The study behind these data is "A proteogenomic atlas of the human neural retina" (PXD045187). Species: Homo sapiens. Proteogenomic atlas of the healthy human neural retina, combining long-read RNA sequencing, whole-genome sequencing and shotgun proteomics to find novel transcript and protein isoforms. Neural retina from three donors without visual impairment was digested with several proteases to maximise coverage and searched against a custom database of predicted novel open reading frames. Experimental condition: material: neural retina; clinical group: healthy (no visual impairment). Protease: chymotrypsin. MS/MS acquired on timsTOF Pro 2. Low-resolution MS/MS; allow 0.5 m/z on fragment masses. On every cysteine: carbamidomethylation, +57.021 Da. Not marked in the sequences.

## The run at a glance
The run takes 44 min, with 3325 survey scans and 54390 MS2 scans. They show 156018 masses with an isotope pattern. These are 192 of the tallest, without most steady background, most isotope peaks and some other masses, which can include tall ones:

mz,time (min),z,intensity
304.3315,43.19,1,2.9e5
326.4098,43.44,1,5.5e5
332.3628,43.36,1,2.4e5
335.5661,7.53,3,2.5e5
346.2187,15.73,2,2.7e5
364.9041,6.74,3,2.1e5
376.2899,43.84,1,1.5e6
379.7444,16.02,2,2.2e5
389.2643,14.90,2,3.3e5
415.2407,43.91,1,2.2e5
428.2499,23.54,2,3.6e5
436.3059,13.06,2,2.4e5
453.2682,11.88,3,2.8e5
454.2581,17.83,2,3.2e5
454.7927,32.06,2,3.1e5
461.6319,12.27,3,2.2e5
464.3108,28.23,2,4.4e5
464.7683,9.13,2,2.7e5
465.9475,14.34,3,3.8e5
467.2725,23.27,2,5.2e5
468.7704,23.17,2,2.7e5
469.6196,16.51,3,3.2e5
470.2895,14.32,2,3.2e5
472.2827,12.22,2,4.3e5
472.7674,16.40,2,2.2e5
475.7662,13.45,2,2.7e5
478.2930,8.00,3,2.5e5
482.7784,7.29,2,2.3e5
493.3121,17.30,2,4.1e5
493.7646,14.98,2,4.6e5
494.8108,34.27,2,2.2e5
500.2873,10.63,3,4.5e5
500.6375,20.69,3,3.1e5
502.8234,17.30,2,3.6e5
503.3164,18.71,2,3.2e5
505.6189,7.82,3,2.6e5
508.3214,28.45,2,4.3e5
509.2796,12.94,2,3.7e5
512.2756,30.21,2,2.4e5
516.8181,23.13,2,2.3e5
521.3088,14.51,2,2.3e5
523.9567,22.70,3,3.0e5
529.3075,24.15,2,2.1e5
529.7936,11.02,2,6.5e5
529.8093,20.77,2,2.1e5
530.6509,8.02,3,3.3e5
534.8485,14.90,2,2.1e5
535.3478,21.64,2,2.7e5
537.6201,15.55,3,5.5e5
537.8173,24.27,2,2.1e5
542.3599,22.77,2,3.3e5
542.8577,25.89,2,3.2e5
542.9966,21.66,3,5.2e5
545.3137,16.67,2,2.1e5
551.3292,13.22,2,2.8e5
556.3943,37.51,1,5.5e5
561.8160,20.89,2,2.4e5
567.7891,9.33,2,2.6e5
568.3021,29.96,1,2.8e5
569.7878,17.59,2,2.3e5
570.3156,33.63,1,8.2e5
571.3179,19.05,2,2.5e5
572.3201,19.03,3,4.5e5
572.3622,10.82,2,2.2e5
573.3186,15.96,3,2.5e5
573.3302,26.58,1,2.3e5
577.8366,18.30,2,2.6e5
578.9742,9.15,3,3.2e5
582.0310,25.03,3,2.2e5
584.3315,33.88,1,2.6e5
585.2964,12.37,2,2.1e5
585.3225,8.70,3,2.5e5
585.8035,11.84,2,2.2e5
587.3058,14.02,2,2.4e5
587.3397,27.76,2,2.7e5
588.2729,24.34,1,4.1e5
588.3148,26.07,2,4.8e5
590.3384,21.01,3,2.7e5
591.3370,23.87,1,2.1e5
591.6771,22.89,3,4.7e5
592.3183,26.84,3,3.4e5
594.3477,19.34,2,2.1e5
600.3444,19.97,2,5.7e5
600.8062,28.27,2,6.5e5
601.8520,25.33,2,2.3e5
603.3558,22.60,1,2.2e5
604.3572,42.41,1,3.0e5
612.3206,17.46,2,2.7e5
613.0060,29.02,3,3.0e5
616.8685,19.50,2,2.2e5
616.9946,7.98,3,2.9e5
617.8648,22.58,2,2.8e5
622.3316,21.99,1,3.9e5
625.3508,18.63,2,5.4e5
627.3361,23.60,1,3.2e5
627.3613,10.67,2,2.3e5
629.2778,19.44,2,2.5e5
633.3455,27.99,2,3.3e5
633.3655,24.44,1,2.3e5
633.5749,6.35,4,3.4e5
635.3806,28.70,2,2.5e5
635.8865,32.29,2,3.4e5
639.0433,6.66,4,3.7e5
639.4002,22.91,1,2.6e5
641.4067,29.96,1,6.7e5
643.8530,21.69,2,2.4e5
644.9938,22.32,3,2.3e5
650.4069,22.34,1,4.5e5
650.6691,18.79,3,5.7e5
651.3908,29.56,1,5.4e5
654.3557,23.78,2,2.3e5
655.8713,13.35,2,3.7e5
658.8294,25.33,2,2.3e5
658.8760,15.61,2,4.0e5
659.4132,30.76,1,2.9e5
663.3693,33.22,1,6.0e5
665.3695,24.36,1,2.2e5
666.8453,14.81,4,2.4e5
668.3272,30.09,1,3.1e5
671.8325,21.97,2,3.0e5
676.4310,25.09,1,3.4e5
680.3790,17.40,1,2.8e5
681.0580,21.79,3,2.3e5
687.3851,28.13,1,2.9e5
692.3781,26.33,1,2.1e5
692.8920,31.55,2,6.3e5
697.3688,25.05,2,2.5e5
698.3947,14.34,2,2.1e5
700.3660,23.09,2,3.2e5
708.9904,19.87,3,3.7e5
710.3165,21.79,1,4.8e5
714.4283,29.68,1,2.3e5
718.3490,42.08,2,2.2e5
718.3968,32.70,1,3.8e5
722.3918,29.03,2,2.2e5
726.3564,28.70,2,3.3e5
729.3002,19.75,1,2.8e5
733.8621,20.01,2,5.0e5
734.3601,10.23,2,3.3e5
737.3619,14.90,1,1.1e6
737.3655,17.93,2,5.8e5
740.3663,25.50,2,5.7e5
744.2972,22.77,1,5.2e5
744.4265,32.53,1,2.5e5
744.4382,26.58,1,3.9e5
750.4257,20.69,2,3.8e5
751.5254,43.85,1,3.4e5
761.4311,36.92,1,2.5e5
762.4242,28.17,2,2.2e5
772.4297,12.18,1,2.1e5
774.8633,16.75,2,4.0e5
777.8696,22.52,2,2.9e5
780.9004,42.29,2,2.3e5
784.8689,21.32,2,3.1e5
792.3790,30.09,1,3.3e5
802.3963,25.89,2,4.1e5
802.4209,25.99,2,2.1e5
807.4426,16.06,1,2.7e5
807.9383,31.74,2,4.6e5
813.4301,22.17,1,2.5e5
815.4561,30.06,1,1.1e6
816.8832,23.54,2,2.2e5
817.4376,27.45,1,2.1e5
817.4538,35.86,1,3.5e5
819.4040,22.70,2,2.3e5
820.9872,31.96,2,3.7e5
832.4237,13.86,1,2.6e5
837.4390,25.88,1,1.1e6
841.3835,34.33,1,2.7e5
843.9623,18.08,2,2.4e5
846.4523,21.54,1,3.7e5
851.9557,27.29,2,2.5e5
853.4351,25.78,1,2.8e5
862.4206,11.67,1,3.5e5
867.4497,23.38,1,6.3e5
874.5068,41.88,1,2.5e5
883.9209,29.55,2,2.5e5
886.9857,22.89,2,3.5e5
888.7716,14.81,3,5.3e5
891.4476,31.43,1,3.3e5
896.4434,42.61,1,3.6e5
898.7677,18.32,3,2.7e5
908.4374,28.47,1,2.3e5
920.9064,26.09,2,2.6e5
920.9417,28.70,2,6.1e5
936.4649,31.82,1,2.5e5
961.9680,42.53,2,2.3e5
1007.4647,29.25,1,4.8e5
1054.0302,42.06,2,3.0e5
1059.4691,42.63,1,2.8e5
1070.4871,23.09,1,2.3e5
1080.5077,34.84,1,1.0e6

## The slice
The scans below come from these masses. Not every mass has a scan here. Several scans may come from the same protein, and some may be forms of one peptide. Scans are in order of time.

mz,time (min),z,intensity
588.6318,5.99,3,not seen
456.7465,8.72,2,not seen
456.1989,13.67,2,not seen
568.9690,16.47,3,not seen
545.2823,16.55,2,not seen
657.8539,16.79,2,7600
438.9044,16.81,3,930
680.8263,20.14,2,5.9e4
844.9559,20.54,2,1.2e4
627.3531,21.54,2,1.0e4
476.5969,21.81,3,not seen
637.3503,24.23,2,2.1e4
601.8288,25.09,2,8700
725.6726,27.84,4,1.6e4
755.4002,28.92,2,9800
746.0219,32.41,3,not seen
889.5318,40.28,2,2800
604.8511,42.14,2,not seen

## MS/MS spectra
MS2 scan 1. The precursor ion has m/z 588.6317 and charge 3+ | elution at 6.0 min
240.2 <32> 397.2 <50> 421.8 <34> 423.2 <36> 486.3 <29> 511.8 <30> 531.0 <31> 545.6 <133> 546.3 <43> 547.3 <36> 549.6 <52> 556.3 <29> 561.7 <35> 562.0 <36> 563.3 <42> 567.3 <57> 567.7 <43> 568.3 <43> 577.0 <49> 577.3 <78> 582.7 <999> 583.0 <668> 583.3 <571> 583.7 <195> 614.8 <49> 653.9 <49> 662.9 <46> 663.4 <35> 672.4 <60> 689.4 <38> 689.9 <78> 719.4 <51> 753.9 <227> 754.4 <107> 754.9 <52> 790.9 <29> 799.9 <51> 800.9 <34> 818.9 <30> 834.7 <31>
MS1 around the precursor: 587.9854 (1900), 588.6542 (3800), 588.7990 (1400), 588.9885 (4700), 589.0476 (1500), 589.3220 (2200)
Fragment assignments: 240.2 (b2-H2O), 421.8 (b7²⁺), 423.2 (y3), 486.3 (b8²⁺), 545.6 (y13³⁺), 582.7 (p-H2O³⁺), 614.8 (b10²⁺), 653.9 (y10²⁺), 689.4 (y11²⁺), 753.9 (y12²⁺), 799.9 (b13²⁺)
Likeliest peptide: EKEAKQQEEKIEKM(+15.99) (confidence 0.99)

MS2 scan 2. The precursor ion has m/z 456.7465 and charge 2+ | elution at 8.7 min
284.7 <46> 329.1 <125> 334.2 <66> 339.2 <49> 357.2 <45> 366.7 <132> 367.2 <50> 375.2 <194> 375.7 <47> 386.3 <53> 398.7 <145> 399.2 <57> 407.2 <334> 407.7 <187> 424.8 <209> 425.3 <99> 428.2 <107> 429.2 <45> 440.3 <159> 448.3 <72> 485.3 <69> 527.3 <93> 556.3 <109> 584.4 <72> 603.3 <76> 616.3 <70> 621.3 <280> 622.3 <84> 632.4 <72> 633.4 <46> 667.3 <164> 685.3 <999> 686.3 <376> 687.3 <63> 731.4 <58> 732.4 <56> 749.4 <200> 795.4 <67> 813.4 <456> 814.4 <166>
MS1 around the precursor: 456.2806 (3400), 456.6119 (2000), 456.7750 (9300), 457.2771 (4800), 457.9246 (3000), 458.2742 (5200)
Fragment assignments: 329.1 (y2), 339.2 (b3-H2O), 357.2 (b3), 407.2 (y6²⁺), 428.2 (y3), 485.3 (b4), 556.3 (y4), 584.4 (b5), 667.3 (y5-H2O), 685.3 (y5), 686.3 (y5+i), 731.4 (b6), 795.4 (y6-H2O), 813.4 (y6), 814.4 (y6+i)
Likeliest peptide: VKEKVM(+15.99)Y (confidence 0.99)

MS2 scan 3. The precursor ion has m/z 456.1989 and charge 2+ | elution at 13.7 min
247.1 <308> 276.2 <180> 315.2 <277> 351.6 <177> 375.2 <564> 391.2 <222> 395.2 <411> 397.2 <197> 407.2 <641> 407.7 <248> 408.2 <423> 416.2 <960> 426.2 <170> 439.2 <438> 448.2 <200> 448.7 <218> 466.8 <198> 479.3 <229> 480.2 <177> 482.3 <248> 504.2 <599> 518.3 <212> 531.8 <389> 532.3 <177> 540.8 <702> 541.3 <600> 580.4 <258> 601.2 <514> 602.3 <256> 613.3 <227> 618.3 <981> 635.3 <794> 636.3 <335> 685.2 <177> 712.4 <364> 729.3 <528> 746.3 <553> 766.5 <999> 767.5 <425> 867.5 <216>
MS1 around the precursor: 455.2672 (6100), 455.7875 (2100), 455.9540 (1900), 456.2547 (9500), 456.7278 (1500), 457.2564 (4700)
Fragment assignments: 276.2 (y2-H2O), 375.2 (b3), 391.2 (y3-NH3), 504.2 (b4), 618.3 (b5), 746.3 (b6)
Likeliest peptide: KMDENQF (confidence 0.65)

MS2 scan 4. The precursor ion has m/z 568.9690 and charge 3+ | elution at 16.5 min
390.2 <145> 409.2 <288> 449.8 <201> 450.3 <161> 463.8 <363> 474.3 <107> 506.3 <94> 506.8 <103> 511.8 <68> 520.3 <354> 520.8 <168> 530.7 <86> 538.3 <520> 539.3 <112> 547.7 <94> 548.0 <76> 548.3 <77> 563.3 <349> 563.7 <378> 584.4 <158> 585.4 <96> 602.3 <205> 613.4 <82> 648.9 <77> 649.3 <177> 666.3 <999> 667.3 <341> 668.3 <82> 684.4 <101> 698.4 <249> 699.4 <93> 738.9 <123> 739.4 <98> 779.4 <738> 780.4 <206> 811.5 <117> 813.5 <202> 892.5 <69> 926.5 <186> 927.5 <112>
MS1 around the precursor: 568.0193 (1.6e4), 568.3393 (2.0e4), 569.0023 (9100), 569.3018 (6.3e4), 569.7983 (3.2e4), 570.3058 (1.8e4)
Fragment assignments: 390.2 (y6²⁺ or b10³⁺), 409.2 (y3), 463.8 (b8²⁺), 520.3 (b9²⁺), 538.3 (y4), 539.3 (y4+i), 563.3 (p-H2O³⁺), 584.4 (b10²⁺), 613.4 (b5), 648.9 (b11²⁺), 666.3 (y5), 667.3 (y5+i), 684.4 (b6), 738.9 (y12²⁺), 779.4 (y6), 780.4 (y6+i), 813.5 (b7), 892.5 (y7), 926.5 (b8), 927.5 (b8+i)
Likeliest peptide: DIKKQAEILQESRM(+15.99) (confidence 0.99)

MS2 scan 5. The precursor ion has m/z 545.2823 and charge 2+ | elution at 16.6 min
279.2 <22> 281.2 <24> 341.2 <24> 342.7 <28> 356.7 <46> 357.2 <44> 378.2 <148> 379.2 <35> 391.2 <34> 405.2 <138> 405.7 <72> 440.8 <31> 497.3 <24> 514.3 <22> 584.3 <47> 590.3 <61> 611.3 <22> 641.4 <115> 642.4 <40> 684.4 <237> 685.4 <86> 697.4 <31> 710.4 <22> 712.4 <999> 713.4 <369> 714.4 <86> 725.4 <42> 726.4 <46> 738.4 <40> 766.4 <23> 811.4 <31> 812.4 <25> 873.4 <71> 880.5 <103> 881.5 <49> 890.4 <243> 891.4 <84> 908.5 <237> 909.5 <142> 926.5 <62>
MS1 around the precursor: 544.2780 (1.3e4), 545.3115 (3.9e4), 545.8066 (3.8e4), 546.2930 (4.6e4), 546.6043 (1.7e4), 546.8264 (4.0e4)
Fragment assignments: 281.2 (y2), 357.2 (b3), 378.2 (y3), 379.2 (y3+i), 405.2 (b9²⁺), 584.3 (b6), 641.4 (b7), 642.4 (b7+i), 684.4 (a8), 712.4 (b8), 713.4 (b8+i), 880.5 (a10), 890.4 (b10-H2O), 908.5 (b10), 909.5 (b10+i)
Likeliest peptide: AERVGAGAPVY (confidence 0.90)

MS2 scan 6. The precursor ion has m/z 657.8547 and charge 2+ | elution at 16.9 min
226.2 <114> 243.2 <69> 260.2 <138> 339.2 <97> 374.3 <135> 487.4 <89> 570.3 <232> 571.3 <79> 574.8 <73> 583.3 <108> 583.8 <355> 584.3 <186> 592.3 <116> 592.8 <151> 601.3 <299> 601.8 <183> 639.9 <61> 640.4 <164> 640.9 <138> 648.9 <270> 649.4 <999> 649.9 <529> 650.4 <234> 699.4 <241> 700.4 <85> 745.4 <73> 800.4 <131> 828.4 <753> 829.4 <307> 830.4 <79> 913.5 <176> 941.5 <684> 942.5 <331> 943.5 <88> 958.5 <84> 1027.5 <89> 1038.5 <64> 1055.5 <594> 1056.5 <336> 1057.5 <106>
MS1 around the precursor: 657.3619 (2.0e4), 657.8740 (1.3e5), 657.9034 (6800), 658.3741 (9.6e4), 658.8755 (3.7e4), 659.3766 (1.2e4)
Fragment assignments: 243.2 (y2-NH3), 260.2 (y2), 374.3 (y3), 487.4 (y4), 570.3 (b5), 571.3 (b5+i), 592.3 (b10²⁺), 648.9 (p-H2O²⁺), 699.4 (b6), 700.4 (b6+i), 745.4 (y6), 800.4 (a7), 828.4 (b7), 829.4 (b7+i), 913.5 (a8), 941.5 (b8), 942.5 (b8+i), 1027.5 (a9), 1038.5 (b9-NH3), 1055.5 (b9), 1056.5 (b9+i)
Likeliest peptide: AIRNDEELNKL (confidence 0.99)

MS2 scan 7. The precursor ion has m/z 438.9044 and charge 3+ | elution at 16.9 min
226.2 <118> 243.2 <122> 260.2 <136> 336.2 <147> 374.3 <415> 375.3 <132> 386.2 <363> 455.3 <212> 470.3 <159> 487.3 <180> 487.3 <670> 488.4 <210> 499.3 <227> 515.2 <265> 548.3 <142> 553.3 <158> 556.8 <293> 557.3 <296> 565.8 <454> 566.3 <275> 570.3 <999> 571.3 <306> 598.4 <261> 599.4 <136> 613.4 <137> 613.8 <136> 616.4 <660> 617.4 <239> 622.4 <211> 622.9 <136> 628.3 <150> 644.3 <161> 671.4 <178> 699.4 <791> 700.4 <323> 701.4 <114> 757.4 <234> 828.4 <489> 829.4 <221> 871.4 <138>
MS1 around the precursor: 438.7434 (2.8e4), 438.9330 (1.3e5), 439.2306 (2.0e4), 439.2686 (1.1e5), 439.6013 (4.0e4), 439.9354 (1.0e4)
Same neutral mass as scan 6, in a different charge state and at about the same time. Recurring here: that scan's b5, b6, b7, y2, y3 and y4.
Fragment assignments: 243.2 (y2-NH3), 260.2 (y2), 374.3 (y3), 375.3 (y3+i), 455.3 (b4), 470.3 (y4-NH3), 487.3 (y4), 488.4 (y4+i), 556.8 (y9-H2O²⁺), 565.8 (y9²⁺), 570.3 (b5), 571.3 (b5+i), 598.4 (y5-H2O), 599.4 (y5-H2O+i), 613.4 (y10-H2O²⁺), 616.4 (y5), 617.4 (y5+i), 622.4 (y10²⁺), 699.4 (b6), 700.4 (b6+i), 828.4 (b7), 829.4 (b7+i)
Likeliest peptide: AIRNDEELNKL (confidence 0.99)

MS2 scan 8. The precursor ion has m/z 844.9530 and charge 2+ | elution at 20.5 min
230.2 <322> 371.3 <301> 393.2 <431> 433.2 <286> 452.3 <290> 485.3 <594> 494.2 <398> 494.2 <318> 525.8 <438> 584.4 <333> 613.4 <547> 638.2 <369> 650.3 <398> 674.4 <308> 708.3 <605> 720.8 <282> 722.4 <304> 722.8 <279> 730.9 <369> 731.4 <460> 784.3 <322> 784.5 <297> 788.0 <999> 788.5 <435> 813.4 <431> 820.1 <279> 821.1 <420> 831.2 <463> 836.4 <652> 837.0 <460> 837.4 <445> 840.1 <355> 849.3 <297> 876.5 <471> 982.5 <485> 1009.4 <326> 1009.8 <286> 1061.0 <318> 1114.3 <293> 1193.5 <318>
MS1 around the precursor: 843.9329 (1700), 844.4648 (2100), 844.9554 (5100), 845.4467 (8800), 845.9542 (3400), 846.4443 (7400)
Against scan 4, this peptide measures about 15.99 Da lighter. The peaks in common include scan 4's b5, b7 and b10²⁺. Moved by the same mass, divided by the ion's charge: that scan's y3 to 393.2, y5 to 650.3, y7 to 876.5, y12²⁺ to 730.9.
Fragment assignments: 393.2 (y3), 485.3 (b4), 584.4 (b10²⁺), 613.4 (b5), 650.3 (y5), 730.9 (y12²⁺), 813.4 (b7), 876.5 (y7)
Likeliest peptide: DIKKQAEILQESRM (confidence 0.99)

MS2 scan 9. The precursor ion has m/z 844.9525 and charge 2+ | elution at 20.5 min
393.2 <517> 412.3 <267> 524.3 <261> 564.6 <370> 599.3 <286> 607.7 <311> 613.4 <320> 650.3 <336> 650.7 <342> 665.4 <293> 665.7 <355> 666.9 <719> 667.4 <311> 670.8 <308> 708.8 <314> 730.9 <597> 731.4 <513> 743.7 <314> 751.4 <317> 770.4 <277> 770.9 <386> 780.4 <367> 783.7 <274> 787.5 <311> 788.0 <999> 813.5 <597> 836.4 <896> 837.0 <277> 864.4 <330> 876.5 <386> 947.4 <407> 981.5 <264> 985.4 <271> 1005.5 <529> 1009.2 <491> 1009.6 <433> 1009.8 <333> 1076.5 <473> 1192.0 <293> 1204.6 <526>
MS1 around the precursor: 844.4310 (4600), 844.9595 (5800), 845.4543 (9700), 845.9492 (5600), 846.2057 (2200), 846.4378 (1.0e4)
Same precursor as scan 8 and at about the same time. The peaks in common include that scan's b5, b7, y3, y5, y7 and y12²⁺.
Fragment assignments: 393.2 (y3), 613.4 (b5), 650.3 (y5), 666.9 (y11²⁺), 730.9 (y12²⁺), 770.4 (b13²⁺), 787.5 (y13²⁺), 813.5 (b7), 876.5 (y7), 1005.5 (y8), 1076.5 (y9), 1204.6 (y10)
Likeliest peptide: DIKKQAEILQESRM (confidence 0.99)

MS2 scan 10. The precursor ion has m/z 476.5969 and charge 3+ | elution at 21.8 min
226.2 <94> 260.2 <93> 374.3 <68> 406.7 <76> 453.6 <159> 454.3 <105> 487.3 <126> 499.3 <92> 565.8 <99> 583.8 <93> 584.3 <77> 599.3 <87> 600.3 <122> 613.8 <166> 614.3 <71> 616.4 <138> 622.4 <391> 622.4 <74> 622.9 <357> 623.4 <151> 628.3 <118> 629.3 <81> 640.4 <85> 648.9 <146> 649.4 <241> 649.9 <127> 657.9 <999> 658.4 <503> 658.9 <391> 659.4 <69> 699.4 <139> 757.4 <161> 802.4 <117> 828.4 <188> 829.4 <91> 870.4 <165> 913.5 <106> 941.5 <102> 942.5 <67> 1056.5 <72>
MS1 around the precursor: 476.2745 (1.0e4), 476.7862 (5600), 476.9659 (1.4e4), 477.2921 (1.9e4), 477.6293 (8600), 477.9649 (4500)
Relative to scan 6, this peptide measures about 113.07 Da heavier. Recurring here: scan 6's y2, y3 and y4. Shifted by that mass: scan 6's b7 to 941.5 (b8 here).
Fragment assignments: 260.2 (y2), 374.3 (y3), 406.7 (b7²⁺), 454.3 (b4), 487.3 (y4), 565.8 (y9²⁺), 599.3 (y5-NH3), 616.4 (y5), 622.4 (y10²⁺), 648.9 (b11²⁺ or y11-H2O²⁺), 657.9 (y11²⁺), 941.5 (b8), 942.5 (b8+i)
Likeliest peptide: LAIRNDEELNKL (confidence 0.99)

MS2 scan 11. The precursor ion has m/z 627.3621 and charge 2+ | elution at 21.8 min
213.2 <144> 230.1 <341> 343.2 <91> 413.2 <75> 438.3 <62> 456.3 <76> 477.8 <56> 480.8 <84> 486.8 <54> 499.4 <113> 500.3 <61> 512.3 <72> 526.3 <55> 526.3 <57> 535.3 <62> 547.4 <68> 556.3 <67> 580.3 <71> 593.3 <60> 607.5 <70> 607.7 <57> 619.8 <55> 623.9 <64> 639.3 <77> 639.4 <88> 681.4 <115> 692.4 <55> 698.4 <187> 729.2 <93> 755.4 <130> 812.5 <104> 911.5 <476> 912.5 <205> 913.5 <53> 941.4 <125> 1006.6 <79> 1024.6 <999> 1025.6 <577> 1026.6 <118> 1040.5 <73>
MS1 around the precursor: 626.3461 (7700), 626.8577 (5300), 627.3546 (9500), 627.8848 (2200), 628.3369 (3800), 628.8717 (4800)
Fragment assignments: 213.2 (y2-NH3), 230.1 (y2), 343.2 (y3), 456.3 (b10²⁺), 499.4 (b5 or y5), 556.3 (y6), 681.4 (b7-NH3), 698.4 (b7), 755.4 (y8 or b8), 812.5 (b9), 911.5 (b10), 912.5 (b10+i), 1006.6 (b11-H2O), 1024.6 (b11), 1025.6 (b11+i)
Likeliest peptide: GKVTIAQGGVLPN (confidence 0.99)

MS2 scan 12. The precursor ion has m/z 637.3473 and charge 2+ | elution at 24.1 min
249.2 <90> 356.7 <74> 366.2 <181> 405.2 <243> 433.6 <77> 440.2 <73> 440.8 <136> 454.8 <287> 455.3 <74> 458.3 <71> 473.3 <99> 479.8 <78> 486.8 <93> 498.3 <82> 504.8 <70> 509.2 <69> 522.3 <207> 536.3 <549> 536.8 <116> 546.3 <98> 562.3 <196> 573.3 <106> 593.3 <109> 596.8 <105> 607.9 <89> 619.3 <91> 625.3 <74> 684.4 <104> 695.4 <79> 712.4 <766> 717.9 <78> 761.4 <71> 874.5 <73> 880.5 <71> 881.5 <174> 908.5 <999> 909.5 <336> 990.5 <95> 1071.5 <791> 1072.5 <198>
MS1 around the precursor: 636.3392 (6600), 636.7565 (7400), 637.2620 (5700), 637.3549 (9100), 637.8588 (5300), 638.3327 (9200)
Relative to scan 5, this peptide measures about 184.13 Da heavier. The peaks in common include scan 5's b8, b9²⁺ and b10. Shifted by that mass: scan 5's y3 to 562.3 (y5 here).
Fragment assignments: 356.7 (b8²⁺), 366.2 (y3), 405.2 (b9²⁺), 454.8 (b10²⁺), 536.3 (b11²⁺), 562.3 (y5), 684.4 (a8), 695.4 (b8-NH3), 712.4 (b8), 761.4 (y8), 880.5 (a10), 908.5 (b10), 909.5 (b10+i), 1071.5 (b11), 1072.5 (b11+i)
Likeliest peptide: AERVGAGAPVYLA (confidence 0.99)

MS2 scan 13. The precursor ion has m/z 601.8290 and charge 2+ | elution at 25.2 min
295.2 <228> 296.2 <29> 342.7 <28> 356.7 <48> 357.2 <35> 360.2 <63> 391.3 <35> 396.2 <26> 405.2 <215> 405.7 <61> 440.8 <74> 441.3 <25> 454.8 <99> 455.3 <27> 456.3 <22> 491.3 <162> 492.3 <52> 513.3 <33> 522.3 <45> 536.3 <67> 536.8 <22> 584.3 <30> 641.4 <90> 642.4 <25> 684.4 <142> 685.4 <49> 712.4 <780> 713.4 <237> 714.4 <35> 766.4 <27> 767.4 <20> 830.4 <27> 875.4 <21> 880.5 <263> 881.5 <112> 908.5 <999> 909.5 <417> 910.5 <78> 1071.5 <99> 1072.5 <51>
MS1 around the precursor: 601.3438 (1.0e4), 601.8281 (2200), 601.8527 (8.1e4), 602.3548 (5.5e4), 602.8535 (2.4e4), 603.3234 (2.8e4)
Compared with scan 12, this peptide measures about 71.04 Da lighter. Shared peaks include scan 12's b8, b9²⁺, b10, b10²⁺ and b11. Moved by the same mass: that scan's y3 to 295.2 (y2 here), y5 to 491.3 (y4 here).
Fragment assignments: 295.2 (y2), 357.2 (b3), 405.2 (b9²⁺), 454.8 (b10²⁺), 456.3 (b4), 491.3 (y4), 492.3 (y4+i), 513.3 (b5), 584.3 (b6), 641.4 (b7), 642.4 (b7+i), 684.4 (a8), 712.4 (b8), 713.4 (b8+i), 880.5 (a10), 908.5 (b10), 909.5 (b10+i), 1071.5 (b11), 1072.5 (b11+i)
Likeliest peptide: AERVGAGAPVYL (confidence 0.99)

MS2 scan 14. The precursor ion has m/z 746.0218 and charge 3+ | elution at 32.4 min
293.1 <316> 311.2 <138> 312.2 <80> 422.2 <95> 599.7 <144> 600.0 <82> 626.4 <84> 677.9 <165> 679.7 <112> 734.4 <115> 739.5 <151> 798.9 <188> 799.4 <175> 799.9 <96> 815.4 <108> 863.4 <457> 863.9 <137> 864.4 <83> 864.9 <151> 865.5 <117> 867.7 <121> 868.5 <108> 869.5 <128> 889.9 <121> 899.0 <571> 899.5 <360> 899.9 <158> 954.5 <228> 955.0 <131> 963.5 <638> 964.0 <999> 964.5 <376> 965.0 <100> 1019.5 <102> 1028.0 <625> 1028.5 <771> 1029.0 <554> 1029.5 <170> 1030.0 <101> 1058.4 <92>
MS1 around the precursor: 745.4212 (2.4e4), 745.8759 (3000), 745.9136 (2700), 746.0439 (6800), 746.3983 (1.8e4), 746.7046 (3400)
Fragment assignments: 311.2 (y2), 422.2 (y3-H2O), 600.0 (b15³⁺), 626.4 (b5), 677.9 (b11²⁺), 734.4 (b12²⁺), 739.5 (b6), 798.9 (b13²⁺), 863.4 (b14²⁺), 889.9 (b15-H2O²⁺), 899.0 (b15²⁺), 954.5 (b16-H2O²⁺ or a8), 964.0 (b16²⁺), 1028.5 (b17²⁺)
Likeliest peptide: DLQRILENEKDLEEAEEY (confidence 0.99)

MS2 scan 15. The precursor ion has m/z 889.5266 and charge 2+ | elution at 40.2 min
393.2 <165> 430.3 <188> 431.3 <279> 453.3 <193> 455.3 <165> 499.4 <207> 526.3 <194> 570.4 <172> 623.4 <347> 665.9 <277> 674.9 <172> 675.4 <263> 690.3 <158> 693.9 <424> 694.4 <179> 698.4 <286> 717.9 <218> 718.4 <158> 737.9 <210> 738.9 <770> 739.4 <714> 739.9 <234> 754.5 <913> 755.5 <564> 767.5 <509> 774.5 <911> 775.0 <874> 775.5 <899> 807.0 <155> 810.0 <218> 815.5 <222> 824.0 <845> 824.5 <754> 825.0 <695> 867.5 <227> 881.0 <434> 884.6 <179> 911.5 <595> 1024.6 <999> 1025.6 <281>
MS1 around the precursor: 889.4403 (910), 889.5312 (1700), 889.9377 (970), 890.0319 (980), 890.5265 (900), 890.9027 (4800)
Against scan 11, the neutral mass is about 524.33 Da heavier. Recurring here: scan 11's b7, b10 and b11. Shifted by that mass: that scan's y2 to 754.5 (y7 here), y3 to 867.5 (y8 here).
Fragment assignments: 430.3 (y4), 499.4 (b5), 526.3 (y5-NH3), 570.4 (b6), 674.9 (b14²⁺), 698.4 (b7), 738.9 (b15²⁺), 754.5 (y7), 774.5 (b16²⁺), 824.0 (b17²⁺), 867.5 (y8), 911.5 (b10), 1024.6 (b11), 1025.6 (b11+i)
Likeliest peptide: GKVTIAQGGVLPNIQAVL (confidence 0.99)

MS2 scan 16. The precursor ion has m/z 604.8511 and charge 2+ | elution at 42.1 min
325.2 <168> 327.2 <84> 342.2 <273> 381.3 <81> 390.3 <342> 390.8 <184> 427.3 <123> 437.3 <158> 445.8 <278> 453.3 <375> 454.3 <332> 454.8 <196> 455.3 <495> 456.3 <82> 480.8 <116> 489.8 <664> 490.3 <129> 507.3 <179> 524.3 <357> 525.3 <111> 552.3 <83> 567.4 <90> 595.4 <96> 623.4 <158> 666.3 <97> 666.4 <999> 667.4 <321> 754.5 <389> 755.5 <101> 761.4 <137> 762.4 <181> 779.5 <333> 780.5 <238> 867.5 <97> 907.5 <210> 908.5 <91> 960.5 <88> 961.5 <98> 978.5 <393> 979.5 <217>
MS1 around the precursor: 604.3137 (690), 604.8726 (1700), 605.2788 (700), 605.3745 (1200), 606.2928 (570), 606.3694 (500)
Compared with scan 15, this peptide measures about 569.35 Da lighter. Recurring here: scan 15's y7 and y8. Shifted by that mass: scan 15's b10 to 342.2 (b4 here), b11 to 455.3 (b5 here).
Fragment assignments: 325.2 (b4-NH3), 342.2 (b4), 427.3 (a5), 437.3 (b5-H2O), 455.3 (b5), 456.3 (b5+i), 552.3 (b6), 666.4 (b7), 667.4 (b7+i), 754.5 (y7), 755.5 (y7+i), 761.4 (b8-H2O), 762.4 (b8-NH3), 779.5 (b8), 867.5 (y8), 907.5 (b9), 908.5 (b9+i), 960.5 (b10-H2O), 961.5 (b10-NH3), 978.5 (b10), 979.5 (b10+i)
Likeliest peptide: QGGVLPNIQAVL (confidence 0.99)

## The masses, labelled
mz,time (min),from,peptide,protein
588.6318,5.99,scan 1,EKEAKQQEEKIEKM(+15.99),TBCA
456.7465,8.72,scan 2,VKEKVM(+15.99)Y,TBCA
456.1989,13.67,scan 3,KMDENQF (uncertain),-
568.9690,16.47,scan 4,DIKKQAEILQESRM(+15.99),TBCA
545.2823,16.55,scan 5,AERVGAGAPVY,H2AJ (or a close relative)
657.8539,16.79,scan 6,AIRNDEELNKL,H2AJ (or a close relative)
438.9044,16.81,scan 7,AIRNDEELNKL,H2AJ (or a close relative)
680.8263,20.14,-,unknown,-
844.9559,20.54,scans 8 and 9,DIKKQAEILQESRM,TBCA
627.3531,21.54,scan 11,GKVTIAQGGVLPN,H2AJ (or a close relative)
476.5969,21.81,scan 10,LAIRNDEELNKL,H2AJ (or a close relative)
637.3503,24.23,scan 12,AERVGAGAPVYLA,H2AJ (or a close relative)
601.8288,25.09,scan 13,AERVGAGAPVYL,H2AJ (or a close relative)
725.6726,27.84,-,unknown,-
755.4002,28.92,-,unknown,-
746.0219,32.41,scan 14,DLQRILENEKDLEEAEEY,TBCA
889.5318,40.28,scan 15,GKVTIAQGGVLPNIQAVL,H2AJ (or a close relative)
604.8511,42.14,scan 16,QGGVLPNIQAVL,H2AJ (or a close relative)

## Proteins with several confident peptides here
- Scans 1, 2, 4, 8, 9 and 14: 4 peptides of Tubulin-specific chaperone A (TBCA, O75347). These scans cover residues 20-40, 49-62 and 77-94 of its 108 residues.
- Scans 5, 6, 7, 10, 11, 12, 13, 15 and 16: 8 peptides of Histone H2A.J (H2AJ, Q9BTM1). These scans cover residues 41-53, 86-97 and 99-116 of its 129 residues. Each could also come from a close relative.